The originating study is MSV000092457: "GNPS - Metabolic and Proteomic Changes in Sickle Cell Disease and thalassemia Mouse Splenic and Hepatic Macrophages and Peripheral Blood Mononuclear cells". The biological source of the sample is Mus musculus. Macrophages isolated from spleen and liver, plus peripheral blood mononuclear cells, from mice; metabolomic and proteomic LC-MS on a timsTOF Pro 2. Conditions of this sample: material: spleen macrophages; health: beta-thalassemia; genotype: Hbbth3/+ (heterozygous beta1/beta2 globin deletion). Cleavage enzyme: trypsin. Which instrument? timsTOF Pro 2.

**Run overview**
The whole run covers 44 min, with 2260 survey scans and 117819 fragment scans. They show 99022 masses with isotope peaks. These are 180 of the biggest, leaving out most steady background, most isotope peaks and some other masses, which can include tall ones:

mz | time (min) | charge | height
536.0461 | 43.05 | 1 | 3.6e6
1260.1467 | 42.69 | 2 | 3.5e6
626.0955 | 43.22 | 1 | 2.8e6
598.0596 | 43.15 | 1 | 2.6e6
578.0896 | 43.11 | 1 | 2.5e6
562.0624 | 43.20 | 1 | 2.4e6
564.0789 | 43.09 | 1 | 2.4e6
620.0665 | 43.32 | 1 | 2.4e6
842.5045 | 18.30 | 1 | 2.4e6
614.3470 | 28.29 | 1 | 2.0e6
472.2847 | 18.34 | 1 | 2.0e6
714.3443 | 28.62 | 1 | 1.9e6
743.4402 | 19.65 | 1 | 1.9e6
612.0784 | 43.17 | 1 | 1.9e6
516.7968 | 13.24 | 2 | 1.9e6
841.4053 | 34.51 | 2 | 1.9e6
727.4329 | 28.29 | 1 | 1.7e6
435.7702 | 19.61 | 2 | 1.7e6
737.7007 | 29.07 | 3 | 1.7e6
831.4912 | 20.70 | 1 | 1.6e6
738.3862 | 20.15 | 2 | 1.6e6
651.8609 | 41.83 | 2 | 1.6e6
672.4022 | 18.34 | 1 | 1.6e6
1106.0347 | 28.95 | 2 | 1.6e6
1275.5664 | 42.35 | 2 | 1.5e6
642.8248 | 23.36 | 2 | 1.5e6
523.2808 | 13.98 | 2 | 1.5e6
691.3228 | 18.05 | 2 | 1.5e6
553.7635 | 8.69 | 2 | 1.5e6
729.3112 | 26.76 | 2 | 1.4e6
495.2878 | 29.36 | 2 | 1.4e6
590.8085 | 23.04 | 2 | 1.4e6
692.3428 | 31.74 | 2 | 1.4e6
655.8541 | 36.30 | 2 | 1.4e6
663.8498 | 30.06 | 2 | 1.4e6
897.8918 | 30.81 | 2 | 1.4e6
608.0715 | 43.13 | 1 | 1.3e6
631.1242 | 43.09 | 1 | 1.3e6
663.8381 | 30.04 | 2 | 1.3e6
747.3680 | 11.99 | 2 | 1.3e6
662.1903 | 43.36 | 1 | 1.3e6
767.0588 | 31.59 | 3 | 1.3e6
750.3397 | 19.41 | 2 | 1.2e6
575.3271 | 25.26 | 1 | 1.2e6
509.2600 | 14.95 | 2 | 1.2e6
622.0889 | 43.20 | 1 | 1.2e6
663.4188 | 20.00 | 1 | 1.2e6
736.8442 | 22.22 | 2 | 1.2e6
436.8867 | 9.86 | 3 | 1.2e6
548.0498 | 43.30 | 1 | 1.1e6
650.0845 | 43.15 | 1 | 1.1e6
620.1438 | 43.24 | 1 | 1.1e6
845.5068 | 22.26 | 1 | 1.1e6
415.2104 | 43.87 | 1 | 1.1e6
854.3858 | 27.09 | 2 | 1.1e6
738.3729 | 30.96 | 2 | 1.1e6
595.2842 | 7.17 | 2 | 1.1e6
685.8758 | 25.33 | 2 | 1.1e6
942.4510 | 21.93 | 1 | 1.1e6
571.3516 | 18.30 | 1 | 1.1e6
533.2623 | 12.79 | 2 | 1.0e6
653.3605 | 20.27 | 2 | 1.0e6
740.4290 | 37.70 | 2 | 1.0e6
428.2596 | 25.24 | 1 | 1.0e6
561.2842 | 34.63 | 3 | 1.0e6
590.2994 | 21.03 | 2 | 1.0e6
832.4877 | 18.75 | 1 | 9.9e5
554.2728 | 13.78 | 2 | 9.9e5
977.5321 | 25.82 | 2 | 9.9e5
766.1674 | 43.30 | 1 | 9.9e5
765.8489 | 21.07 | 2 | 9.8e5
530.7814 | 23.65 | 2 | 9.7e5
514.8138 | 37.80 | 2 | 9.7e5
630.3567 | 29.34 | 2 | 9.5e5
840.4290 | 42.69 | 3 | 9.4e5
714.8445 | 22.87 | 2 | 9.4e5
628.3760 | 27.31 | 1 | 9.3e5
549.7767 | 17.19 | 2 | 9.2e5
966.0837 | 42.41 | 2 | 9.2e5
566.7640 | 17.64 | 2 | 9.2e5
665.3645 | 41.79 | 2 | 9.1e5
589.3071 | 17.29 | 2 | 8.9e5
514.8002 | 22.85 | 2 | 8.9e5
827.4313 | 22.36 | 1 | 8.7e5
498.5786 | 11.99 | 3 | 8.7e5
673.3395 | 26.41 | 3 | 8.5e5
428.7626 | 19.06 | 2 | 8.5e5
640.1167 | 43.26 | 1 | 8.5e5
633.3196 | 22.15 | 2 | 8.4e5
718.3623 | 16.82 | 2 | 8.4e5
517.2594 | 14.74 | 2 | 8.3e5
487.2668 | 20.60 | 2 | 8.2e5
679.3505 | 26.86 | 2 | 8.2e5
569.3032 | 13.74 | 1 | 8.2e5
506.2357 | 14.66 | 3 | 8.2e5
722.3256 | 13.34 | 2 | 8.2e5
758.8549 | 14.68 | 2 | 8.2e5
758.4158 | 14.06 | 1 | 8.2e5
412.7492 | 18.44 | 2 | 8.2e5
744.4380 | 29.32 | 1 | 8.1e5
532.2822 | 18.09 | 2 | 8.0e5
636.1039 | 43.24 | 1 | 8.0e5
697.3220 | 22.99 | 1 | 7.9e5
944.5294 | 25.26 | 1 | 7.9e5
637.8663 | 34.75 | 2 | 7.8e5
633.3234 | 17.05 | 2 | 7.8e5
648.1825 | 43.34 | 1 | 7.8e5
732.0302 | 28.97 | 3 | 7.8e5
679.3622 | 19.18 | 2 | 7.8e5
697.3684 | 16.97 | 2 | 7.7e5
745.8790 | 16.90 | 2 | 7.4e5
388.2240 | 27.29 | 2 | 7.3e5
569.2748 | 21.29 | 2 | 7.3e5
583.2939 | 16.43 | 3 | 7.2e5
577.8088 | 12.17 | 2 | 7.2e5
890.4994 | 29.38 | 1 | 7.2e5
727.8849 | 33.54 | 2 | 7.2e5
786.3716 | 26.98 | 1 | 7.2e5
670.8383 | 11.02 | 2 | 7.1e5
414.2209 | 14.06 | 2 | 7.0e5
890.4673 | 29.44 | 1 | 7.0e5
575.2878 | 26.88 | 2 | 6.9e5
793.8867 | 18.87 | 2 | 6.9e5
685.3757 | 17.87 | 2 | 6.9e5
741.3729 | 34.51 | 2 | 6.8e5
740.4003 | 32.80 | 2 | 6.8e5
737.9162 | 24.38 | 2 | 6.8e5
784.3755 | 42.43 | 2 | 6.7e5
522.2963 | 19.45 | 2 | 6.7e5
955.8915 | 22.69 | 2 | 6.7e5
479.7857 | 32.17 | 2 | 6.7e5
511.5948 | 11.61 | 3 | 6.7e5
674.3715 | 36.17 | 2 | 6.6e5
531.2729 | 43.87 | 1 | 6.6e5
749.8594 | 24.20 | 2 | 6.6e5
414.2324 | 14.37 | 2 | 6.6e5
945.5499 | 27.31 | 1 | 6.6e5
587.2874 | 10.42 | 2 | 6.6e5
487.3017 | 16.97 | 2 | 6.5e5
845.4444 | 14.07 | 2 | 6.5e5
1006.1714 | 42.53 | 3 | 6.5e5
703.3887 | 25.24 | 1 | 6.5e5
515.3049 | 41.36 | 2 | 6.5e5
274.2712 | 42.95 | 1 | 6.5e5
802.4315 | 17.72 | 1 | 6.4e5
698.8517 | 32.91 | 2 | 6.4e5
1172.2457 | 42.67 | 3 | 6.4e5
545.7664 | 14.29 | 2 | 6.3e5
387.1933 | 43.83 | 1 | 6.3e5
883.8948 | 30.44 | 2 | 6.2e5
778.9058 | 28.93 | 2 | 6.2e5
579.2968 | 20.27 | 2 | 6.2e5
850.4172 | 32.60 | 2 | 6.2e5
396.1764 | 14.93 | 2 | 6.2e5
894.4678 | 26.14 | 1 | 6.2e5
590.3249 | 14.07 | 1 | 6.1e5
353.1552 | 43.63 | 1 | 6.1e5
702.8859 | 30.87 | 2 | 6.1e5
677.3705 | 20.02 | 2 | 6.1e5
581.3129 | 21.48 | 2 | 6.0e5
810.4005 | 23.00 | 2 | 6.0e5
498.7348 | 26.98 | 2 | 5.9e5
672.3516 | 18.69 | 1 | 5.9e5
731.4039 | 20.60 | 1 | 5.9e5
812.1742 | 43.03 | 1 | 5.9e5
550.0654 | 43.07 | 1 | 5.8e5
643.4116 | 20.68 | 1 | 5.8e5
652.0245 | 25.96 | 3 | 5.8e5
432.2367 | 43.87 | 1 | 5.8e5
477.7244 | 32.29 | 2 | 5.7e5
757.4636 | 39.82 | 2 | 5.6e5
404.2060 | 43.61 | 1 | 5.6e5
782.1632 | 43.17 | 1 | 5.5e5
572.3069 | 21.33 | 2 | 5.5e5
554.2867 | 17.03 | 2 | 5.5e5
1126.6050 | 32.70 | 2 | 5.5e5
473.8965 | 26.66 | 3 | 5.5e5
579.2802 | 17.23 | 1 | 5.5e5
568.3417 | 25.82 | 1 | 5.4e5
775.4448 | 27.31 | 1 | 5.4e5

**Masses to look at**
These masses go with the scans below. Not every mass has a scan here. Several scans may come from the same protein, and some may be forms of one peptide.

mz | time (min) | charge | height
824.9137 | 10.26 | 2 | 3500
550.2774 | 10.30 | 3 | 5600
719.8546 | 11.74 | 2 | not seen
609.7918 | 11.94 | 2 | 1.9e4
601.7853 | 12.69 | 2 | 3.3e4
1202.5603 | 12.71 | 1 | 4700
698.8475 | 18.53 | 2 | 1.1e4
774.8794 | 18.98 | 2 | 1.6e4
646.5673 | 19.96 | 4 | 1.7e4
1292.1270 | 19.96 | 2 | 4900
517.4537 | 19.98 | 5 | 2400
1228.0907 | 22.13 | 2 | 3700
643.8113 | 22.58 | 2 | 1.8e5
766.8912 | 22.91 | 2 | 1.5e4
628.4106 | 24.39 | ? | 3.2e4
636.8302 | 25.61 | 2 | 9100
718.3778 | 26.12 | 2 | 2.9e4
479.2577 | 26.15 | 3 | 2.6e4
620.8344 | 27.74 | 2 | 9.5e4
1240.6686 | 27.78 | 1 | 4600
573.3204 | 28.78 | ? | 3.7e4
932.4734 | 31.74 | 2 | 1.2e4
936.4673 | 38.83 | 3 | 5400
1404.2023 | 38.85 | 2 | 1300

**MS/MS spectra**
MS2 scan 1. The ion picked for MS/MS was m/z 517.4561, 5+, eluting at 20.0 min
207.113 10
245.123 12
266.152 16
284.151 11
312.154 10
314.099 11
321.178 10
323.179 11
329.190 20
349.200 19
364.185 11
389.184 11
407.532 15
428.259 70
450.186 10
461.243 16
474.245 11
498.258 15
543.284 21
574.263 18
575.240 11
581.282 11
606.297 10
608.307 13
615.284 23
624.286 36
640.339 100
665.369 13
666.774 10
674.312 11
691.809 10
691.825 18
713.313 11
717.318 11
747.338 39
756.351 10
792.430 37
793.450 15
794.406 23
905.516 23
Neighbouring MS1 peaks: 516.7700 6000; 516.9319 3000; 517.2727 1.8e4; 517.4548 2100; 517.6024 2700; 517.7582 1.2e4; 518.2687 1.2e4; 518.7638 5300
Marked peaks: [(312.154, "y(6)-NH3++"), (329.190, "y(3)+"), (349.200, "b(3)-H2O+"), (364.185, "internal YTV"), (428.259, "y(4)+"), (543.284, "y(5)+"), (615.284, "b(11)-H2O++"), (624.286, "b(11)++"), (640.339, "y(6)+"), (747.338, "b(13)-H2O++"), (756.351, "b(13)++")]
Call: KTHIQDNHDGTYTVAYVPDVPGR, 0.90
Source protein: Filamin-A (Flna, Q8BTM8)

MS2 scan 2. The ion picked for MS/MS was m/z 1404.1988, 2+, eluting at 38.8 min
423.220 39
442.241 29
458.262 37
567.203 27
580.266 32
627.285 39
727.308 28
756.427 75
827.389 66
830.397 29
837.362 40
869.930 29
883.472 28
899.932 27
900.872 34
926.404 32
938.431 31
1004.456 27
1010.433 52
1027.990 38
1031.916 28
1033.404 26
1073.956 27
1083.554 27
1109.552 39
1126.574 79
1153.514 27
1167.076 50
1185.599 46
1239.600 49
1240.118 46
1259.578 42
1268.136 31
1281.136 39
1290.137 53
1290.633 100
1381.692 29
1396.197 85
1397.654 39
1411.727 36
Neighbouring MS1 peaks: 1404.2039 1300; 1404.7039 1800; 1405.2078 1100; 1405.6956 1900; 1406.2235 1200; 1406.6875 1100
Marked peaks: [(458.262, "y(4)+"), (627.285, "b(6)+"), (883.472, "y(8)+"), (1004.456, "b(10)-H2O+"), (1109.552, "y(11)-NH3+"), (1126.574, "y(11)+"), (1167.076, "b(23)-NH3++"), (1239.600, "b(24)++"), (1281.136, "b(25)-H2O++"), (1290.137, "b(25)++"), (1290.633, "b(25)++ isotope"), (1411.727, "y(14)+")]
Call: FGGEHVPNSPFQVTALAGDQPTVQTPL, 0.85
Source protein: Filamin-A (Flna, Q8BTM8)

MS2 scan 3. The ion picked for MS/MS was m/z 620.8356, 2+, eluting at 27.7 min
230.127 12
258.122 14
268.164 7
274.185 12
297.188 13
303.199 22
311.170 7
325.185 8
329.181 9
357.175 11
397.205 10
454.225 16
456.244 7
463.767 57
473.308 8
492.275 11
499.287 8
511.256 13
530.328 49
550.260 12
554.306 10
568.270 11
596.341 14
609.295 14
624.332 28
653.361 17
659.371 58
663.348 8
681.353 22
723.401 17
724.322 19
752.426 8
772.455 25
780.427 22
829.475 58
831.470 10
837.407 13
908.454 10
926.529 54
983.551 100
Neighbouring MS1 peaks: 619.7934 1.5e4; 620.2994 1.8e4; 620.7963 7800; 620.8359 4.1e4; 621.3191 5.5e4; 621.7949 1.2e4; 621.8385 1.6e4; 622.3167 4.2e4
Marked peaks: [(230.127, "a(2)+"), (258.122, "b(2)+"), (268.164, "internal PGL"), (303.199, "y(3)+"), (325.185, "internal GPGL"), (357.175, "internal GLEG"), (397.205, "internal PGLE"), (454.225, "internal PGLEG"), (463.767, "y(10)++"), (473.308, "y(5)+"), (492.275, "y(11)++"), (530.328, "y(6)+"), (659.371, "y(7)+"), (772.455, "y(8)+"), (829.475, "y(9)+"), (926.529, "y(10)+"), (983.551, "y(11)+")]
Call: AWGPGLEGGIVGK, 0.99
Source protein: Filamin-A (Flna, Q8BTM8)

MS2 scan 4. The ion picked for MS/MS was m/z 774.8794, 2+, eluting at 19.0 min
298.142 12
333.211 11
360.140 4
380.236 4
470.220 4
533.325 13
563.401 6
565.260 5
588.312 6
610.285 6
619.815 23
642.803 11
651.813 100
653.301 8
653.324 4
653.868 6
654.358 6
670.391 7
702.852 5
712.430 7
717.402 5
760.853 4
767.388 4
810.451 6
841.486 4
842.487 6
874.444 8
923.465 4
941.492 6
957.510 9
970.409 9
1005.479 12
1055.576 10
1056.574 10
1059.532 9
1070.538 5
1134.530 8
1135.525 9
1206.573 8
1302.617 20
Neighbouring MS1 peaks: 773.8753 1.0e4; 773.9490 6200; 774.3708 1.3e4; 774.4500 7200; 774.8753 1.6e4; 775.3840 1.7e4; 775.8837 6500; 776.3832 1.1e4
Marked peaks: [(298.142, "internal PAE"), (333.211, "y(3)+"), (533.325, "y(5)+"), (619.815, "y(12)-CH4SO++"), (642.803, "y(12)-H2O++"), (651.813, "y(12)++"), (670.391, "y(6)+"), (810.451, "y(8)-CH4SO+"), (874.444, "y(8)+"), (941.492, "y(9)-CH4SO+"), (1005.479, "y(9)+"), (1134.530, "y(10)+"), (1135.525, "y(10)+ isotope"), (1302.617, "y(12)+")]
Call: FVPAEMGM[Oxidation]HTVSVK, 0.95
Source protein: Filamin-A (Flna, Q8BTM8)

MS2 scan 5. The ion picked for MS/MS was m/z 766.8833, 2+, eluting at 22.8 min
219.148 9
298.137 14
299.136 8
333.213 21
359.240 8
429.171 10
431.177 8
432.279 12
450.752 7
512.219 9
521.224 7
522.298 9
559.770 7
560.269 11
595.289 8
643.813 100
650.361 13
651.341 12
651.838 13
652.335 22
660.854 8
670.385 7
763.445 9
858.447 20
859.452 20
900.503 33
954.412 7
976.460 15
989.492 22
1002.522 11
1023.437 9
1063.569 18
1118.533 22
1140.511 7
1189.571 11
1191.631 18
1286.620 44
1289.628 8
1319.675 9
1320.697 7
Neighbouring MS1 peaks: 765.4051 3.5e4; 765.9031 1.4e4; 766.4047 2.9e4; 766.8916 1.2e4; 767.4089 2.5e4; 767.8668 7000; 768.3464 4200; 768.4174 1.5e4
Against scan 4, the neutral mass is about 15.99 Da lighter. The peaks in common include scan 4's y(3)+ and y(6)+. Moved by the same mass, divided by the ion's charge: scan 4's y(8)+ to 858.447, y(9)+ to 989.492, y(10)+ to 1118.533, y(12)+ to 1286.620, y(12)++ to 643.813.
Marked peaks: [(219.148, "a(2)+"), (298.137, "internal PAE"), (333.213, "y(3)+"), (432.279, "y(4)+"), (559.770, "y(10)++"), (595.289, "y(11)++"), (643.813, "y(12)++"), (670.385, "y(6)+"), (858.447, "y(8)+"), (859.452, "y(8)+ isotope"), (989.492, "y(9)+"), (1118.533, "y(10)+"), (1189.571, "y(11)+"), (1286.620, "y(12)+")]
Call: FVPAEMGMHTVSVK, 0.99
Source protein: Filamin-A (Flna, Q8BTM8)

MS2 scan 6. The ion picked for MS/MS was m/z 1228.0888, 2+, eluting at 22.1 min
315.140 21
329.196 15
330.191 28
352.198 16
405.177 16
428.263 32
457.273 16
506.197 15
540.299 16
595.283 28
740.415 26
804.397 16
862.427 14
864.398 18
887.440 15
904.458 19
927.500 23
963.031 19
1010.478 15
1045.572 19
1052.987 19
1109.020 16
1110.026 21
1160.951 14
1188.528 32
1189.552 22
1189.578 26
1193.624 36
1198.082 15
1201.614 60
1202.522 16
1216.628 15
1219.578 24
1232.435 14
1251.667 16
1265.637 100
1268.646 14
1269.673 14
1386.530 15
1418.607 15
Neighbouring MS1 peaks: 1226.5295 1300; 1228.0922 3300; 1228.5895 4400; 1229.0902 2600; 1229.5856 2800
Marked peaks: [(329.196, "y(3)+"), (352.198, "b(3)+"), (428.263, "y(4)+"), (595.283, "b(5)+"), (1109.020, "y(20)++"), (1219.578, "prec-NH3++")]
Call: THIQDNHDGTYTVAYVPDVPGR, 0.60
Source protein: Filamin-A (Flna, Q8BTM8), if the peptide is right

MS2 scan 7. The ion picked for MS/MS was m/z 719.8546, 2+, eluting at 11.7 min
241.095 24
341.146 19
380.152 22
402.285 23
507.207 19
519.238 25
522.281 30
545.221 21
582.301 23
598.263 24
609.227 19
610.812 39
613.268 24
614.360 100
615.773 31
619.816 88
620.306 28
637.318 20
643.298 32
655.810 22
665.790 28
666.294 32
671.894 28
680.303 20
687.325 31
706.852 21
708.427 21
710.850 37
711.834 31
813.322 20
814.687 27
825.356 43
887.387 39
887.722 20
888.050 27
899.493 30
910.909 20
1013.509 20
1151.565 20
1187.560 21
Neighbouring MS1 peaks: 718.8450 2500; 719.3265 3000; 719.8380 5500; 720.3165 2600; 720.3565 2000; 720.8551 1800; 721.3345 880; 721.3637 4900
Marked peaks: [(341.146, "internal PQD"), (402.285, "y(3)+"), (610.812, "y(10)-H2O++"), (614.360, "y(5)+"), (619.816, "y(10)++"), (710.850, "prec-H2O++"), (825.356, "b(7)+"), (1013.509, "y(8)+")]
Call: EAPQDFHPDRVK, 0.90
Source protein: Filamin-A (Flna, Q8BTM8)

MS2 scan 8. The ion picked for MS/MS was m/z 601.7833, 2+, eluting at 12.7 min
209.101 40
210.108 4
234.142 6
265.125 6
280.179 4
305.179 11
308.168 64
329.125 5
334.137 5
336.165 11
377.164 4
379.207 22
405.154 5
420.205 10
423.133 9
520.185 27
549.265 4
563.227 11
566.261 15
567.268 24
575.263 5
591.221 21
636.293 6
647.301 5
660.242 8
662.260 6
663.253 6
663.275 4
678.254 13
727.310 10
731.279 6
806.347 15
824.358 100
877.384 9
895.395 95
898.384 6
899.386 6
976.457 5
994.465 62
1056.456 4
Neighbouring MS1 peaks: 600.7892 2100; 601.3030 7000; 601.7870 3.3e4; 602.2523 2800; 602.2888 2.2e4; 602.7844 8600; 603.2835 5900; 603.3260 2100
Marked peaks: [(209.101, "b(2)+"), (234.142, "y(2)+"), (280.179, "a(3)+"), (305.179, "y(3)+"), (308.168, "b(3)+"), (329.125, "internal APC[Carbamidomethyl]"), (334.137, "internal FDA"), (379.207, "b(4)+"), (405.154, "internal PC[Carbamidomethyl]F"), (420.205, "y(4)+"), (423.133, "internal C[Carbamidomethyl]FD"), (520.185, "internal PC[Carbamidomethyl]FD"), (549.265, "y(5)-H2O+"), (566.261, "y(10)++"), (567.268, "y(5)+"), (591.221, "internal PC[Carbamidomethyl]FDA"), (636.293, "b(6)+"), (678.254, "internal PC[Carbamidomethyl]FDAS"), (727.310, "y(6)+"), (806.347, "y(7)-H2O+"), (824.358, "y(7)+"), (877.384, "y(8)-H2O+"), (895.395, "y(8)+"), (898.384, "b(8)+"), (899.386, "b(8)+ isotope"), (976.457, "y(9)-H2O+"), (994.465, "y(9)+"), (1056.456, "b(10)+")]
Call: AHVAPC[Carbamidomethyl]FDASK, 0.99
Source protein: Filamin-A (Flna, Q8BTM8)

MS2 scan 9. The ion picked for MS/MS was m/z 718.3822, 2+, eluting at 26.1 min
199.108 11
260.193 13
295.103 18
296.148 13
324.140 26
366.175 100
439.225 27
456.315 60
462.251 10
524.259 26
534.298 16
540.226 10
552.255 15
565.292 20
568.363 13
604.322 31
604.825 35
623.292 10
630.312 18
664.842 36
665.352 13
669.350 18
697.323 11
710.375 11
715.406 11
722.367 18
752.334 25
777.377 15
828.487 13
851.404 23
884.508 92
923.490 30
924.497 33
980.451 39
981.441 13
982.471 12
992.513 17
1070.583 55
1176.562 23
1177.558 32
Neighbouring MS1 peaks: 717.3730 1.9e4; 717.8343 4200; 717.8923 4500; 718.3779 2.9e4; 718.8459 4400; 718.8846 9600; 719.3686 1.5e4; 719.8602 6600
Marked peaks: [(260.193, "y(2)+"), (366.175, "b(3)+"), (456.315, "y(4)+"), (524.259, "a(4)+"), (552.255, "b(4)+"), (604.322, "y(10)++"), (604.825, "y(10)++ isotope"), (722.367, "b(6)+"), (851.404, "b(7)+"), (884.508, "y(8)+"), (980.451, "b(8)+"), (1070.583, "y(9)+"), (1176.562, "b(10)+"), (1177.558, "b(10)+ isotope")]
Call: VEHWGLEEPVLK, 0.99
Source protein: H-2 class II histocompatibility antigen, A-B alpha chain (H2-Aa, P14434) (or a close relative)

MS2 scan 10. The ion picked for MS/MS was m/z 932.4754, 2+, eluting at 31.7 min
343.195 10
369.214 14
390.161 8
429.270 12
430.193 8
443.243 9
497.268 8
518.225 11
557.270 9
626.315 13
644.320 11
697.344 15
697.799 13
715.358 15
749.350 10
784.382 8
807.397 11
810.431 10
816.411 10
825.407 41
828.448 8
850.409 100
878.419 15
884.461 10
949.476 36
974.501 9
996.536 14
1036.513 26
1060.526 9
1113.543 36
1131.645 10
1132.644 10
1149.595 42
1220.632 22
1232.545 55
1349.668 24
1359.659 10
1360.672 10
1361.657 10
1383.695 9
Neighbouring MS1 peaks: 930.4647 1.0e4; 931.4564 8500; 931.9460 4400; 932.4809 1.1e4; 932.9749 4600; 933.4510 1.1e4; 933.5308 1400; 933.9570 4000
Marked peaks: [(343.195, "b(3)+"), (430.193, "internal QTAE"), (497.268, "b(5)-H2O+"), (518.225, "internal PYEQ"), (626.315, "b(6)-H2O+"), (644.320, "b(6)+"), (697.344, "b(7)-H2O+"), (715.358, "b(7)+"), (810.431, "b(8)-H2O+"), (816.411, "y(14)-H2O++"), (825.407, "y(14)++"), (828.448, "b(8)+"), (850.409, "y(6)+"), (949.476, "y(7)+"), (996.536, "b(10)-H2O+"), (1036.513, "y(8)+"), (1149.595, "y(9)+"), (1220.632, "y(10)+"), (1349.668, "y(11)+")]
Call: TIQTAEALSVPYEQWK, 0.99
Source protein: 6-phosphofructo-2-kinase/fructose-2,6-bisphosphatase 4 (Pfkfb4, Q6DTY7)

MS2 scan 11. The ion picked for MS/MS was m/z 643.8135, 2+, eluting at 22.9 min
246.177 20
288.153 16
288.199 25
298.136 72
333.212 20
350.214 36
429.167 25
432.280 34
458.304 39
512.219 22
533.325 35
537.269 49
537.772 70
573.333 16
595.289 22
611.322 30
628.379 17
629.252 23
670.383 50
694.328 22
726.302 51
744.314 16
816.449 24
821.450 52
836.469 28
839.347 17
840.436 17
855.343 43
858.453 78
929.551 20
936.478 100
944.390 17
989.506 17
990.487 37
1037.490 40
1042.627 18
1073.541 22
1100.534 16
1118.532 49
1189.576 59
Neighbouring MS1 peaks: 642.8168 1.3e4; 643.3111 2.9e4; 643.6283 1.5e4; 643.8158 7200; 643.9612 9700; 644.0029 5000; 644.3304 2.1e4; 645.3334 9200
Compared with scan 5, this peptide measures about 246.14 Da lighter. Recurring here: scan 5's y(3)+, y(4)+, y(6)+, y(8)+, y(9)+, y(10)+, y(11)+ and y(11)++.
Marked peaks: [(246.177, "y(2)+"), (288.153, "internal TVS"), (298.136, "b(3)+"), (333.212, "y(3)+"), (432.280, "y(4)+"), (512.219, "b(10)-H2O++"), (533.325, "y(5)+"), (595.289, "y(11)++"), (670.383, "y(6)+"), (840.436, "y(8)-H2O+"), (855.343, "b(8)+"), (858.453, "y(8)+"), (989.506, "y(9)+"), (1100.534, "y(10)-H2O+"), (1118.532, "y(10)+"), (1189.576, "y(11)+")]
Call: PAEMGMHTVSVK, 0.99
Source protein: Filamin-A (Flna, Q8BTM8)

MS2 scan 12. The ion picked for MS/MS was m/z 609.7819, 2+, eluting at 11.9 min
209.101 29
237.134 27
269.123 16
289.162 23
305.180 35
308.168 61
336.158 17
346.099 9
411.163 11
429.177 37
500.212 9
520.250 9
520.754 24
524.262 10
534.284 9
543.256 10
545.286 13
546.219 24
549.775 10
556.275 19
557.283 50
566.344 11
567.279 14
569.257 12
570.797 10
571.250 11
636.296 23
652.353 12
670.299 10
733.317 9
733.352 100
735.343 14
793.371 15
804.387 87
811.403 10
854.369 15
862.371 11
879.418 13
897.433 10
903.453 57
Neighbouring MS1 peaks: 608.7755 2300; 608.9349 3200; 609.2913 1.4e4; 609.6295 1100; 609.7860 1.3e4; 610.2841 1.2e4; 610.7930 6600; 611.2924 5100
Marked peaks: no assignments
Call: no confident match

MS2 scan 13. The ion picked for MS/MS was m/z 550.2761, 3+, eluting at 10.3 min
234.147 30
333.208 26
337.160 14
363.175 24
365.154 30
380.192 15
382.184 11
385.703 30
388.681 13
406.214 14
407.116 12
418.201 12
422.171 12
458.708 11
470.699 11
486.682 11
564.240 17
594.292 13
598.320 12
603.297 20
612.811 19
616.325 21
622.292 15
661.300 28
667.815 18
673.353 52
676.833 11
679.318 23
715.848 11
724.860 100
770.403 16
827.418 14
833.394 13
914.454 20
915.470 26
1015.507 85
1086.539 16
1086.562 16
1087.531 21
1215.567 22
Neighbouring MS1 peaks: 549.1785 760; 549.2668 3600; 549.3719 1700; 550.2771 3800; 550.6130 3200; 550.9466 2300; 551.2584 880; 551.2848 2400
Marked peaks: [(234.147, "y(2)+"), (333.208, "y(3)+"), (337.160, "internal QHA"), (363.175, "internal PQH"), (385.703, "y(8)++"), (598.320, "y(6)-H2O+"), (603.297, "y(13)-H2O++"), (616.325, "y(6)+"), (622.292, "internal PQHATS"), (667.815, "y(14)-NH3++"), (673.353, "y(7)+"), (715.848, "y(15)-H2O++"), (724.860, "y(15)++"), (770.403, "y(8)+"), (827.418, "y(9)+"), (914.454, "y(10)+"), (1015.507, "y(11)+"), (1086.539, "y(12)+")]
Call: TVPQHATSGPGPADVSK, 0.99
Source protein: Filamin-A (Flna, Q8BTM8)

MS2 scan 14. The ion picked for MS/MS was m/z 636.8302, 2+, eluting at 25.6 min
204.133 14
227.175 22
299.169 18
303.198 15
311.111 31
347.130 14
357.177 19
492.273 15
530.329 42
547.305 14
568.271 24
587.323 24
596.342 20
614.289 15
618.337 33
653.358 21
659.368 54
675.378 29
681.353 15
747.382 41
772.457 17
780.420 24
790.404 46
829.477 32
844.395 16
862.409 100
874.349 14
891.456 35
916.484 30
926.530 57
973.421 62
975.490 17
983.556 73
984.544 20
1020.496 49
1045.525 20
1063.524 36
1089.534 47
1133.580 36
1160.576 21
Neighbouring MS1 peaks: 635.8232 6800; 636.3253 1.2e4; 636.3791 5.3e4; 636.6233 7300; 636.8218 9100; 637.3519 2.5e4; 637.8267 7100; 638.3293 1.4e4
Compared with scan 3, this peptide measures about 31.99 Da heavier. Recurring here: scan 3's y(3)+, y(6)+, y(7)+, y(8)+, y(9)+, y(10)+, y(11)+ and y(11)++.
Marked peaks: [(204.133, "y(2)+"), (303.198, "y(3)+"), (347.130, "b(3)+"), (357.177, "internal GLEG"), (492.273, "y(11)++"), (530.329, "y(6)+"), (614.289, "b(6)+"), (659.368, "y(7)+"), (772.457, "y(8)+"), (829.477, "y(9)+"), (926.530, "y(10)+"), (983.556, "y(11)+")]
Call: AW[Dioxidation]GPGLEGGIVGK, 0.90
Source protein: Filamin-A (Flna, Q8BTM8)

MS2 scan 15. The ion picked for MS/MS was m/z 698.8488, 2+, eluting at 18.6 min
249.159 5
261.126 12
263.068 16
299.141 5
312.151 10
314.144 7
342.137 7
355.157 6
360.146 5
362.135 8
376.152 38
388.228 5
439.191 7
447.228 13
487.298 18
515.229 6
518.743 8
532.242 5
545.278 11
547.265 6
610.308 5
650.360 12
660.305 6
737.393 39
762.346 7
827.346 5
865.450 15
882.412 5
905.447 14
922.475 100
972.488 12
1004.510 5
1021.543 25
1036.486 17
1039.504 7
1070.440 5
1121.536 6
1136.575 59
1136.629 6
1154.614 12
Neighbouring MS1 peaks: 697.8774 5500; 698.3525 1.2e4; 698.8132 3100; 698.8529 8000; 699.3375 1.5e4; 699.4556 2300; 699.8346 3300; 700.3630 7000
Marked peaks: [(261.126, "b(2)+"), (263.068, "internal M[Oxidation]D"), (362.135, "internal M[Oxidation]DV"), (376.152, "b(3)+"), (388.228, "y(3)+"), (487.298, "y(4)+"), (532.242, "b(5)+"), (650.360, "y(5)+"), (660.305, "b(6)+"), (737.393, "y(6)+"), (865.450, "y(7)+"), (905.447, "y(8)-NH3+"), (922.475, "y(8)+"), (1004.510, "y(9)-NH3+"), (1021.543, "y(9)+"), (1136.575, "y(10)+")]
Call: IM[Oxidation]DVGQSYVVNR, 0.99
Source protein: 6-phosphofructo-2-kinase/fructose-2,6-bisphosphatase 4 (Pfkfb4, Q6DTY7)

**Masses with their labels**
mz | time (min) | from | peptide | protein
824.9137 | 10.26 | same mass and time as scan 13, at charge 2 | TVPQHATSGPGPADVSK | Flna
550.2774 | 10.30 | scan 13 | TVPQHATSGPGPADVSK | Flna
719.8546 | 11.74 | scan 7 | EAPQDFHPDRVK | Flna
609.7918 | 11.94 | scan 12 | unknown | -
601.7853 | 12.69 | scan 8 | AHVAPC[Carbamidomethyl]FDASK | Flna
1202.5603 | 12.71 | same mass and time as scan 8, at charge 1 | AHVAPC[Carbamidomethyl]FDASK | Flna
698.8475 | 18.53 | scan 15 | IM[Oxidation]DVGQSYVVNR | Pfkfb4
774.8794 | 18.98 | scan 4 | FVPAEMGM[Oxidation]HTVSVK | Flna
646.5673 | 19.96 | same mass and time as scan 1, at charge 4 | KTHIQDNHDGTYTVAYVPDVPGR | Flna
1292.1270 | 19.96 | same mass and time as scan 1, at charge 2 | KTHIQDNHDGTYTVAYVPDVPGR | Flna
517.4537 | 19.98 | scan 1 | KTHIQDNHDGTYTVAYVPDVPGR | Flna
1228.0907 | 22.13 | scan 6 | THIQDNHDGTYTVAYVPDVPGR (uncertain) | Flna, if the peptide is right
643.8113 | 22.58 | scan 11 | PAEMGMHTVSVK | Flna
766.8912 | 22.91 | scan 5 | FVPAEMGMHTVSVK | Flna
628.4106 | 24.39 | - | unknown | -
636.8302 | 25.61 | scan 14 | AW[Dioxidation]GPGLEGGIVGK | Flna
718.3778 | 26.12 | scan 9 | VEHWGLEEPVLK | H2-Aa (or a close relative)
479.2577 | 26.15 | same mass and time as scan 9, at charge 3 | VEHWGLEEPVLK | H2-Aa (or a close relative)
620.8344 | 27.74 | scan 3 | AWGPGLEGGIVGK | Flna
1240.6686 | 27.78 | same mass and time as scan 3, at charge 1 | AWGPGLEGGIVGK | Flna
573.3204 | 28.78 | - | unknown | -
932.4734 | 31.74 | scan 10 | TIQTAEALSVPYEQWK | Pfkfb4
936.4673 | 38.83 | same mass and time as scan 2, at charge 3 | FGGEHVPNSPFQVTALAGDQPTVQTPL | Flna
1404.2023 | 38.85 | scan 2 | FGGEHVPNSPFQVTALAGDQPTVQTPL | Flna

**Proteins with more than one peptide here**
- Scans 1, 2, 3, 4, 5, 7, 8, 11, 13 and 14: 8 peptides of Filamin-A (Flna, Q8BTM8). These scans cover residues 581-593, 665-676, 1152-1162, 1593-1615, 1726-1752, 2202-2215 and 2543-2559 of its 2647 residues. Scan 6 may belong here too.
- Scans 10 and 15: 2 peptides of 6-phosphofructo-2-kinase/fructose-2,6-bisphosphatase 4 (Pfkfb4, Q6DTY7). These scans cover residues 218-229 and 307-322 of its 469 residues.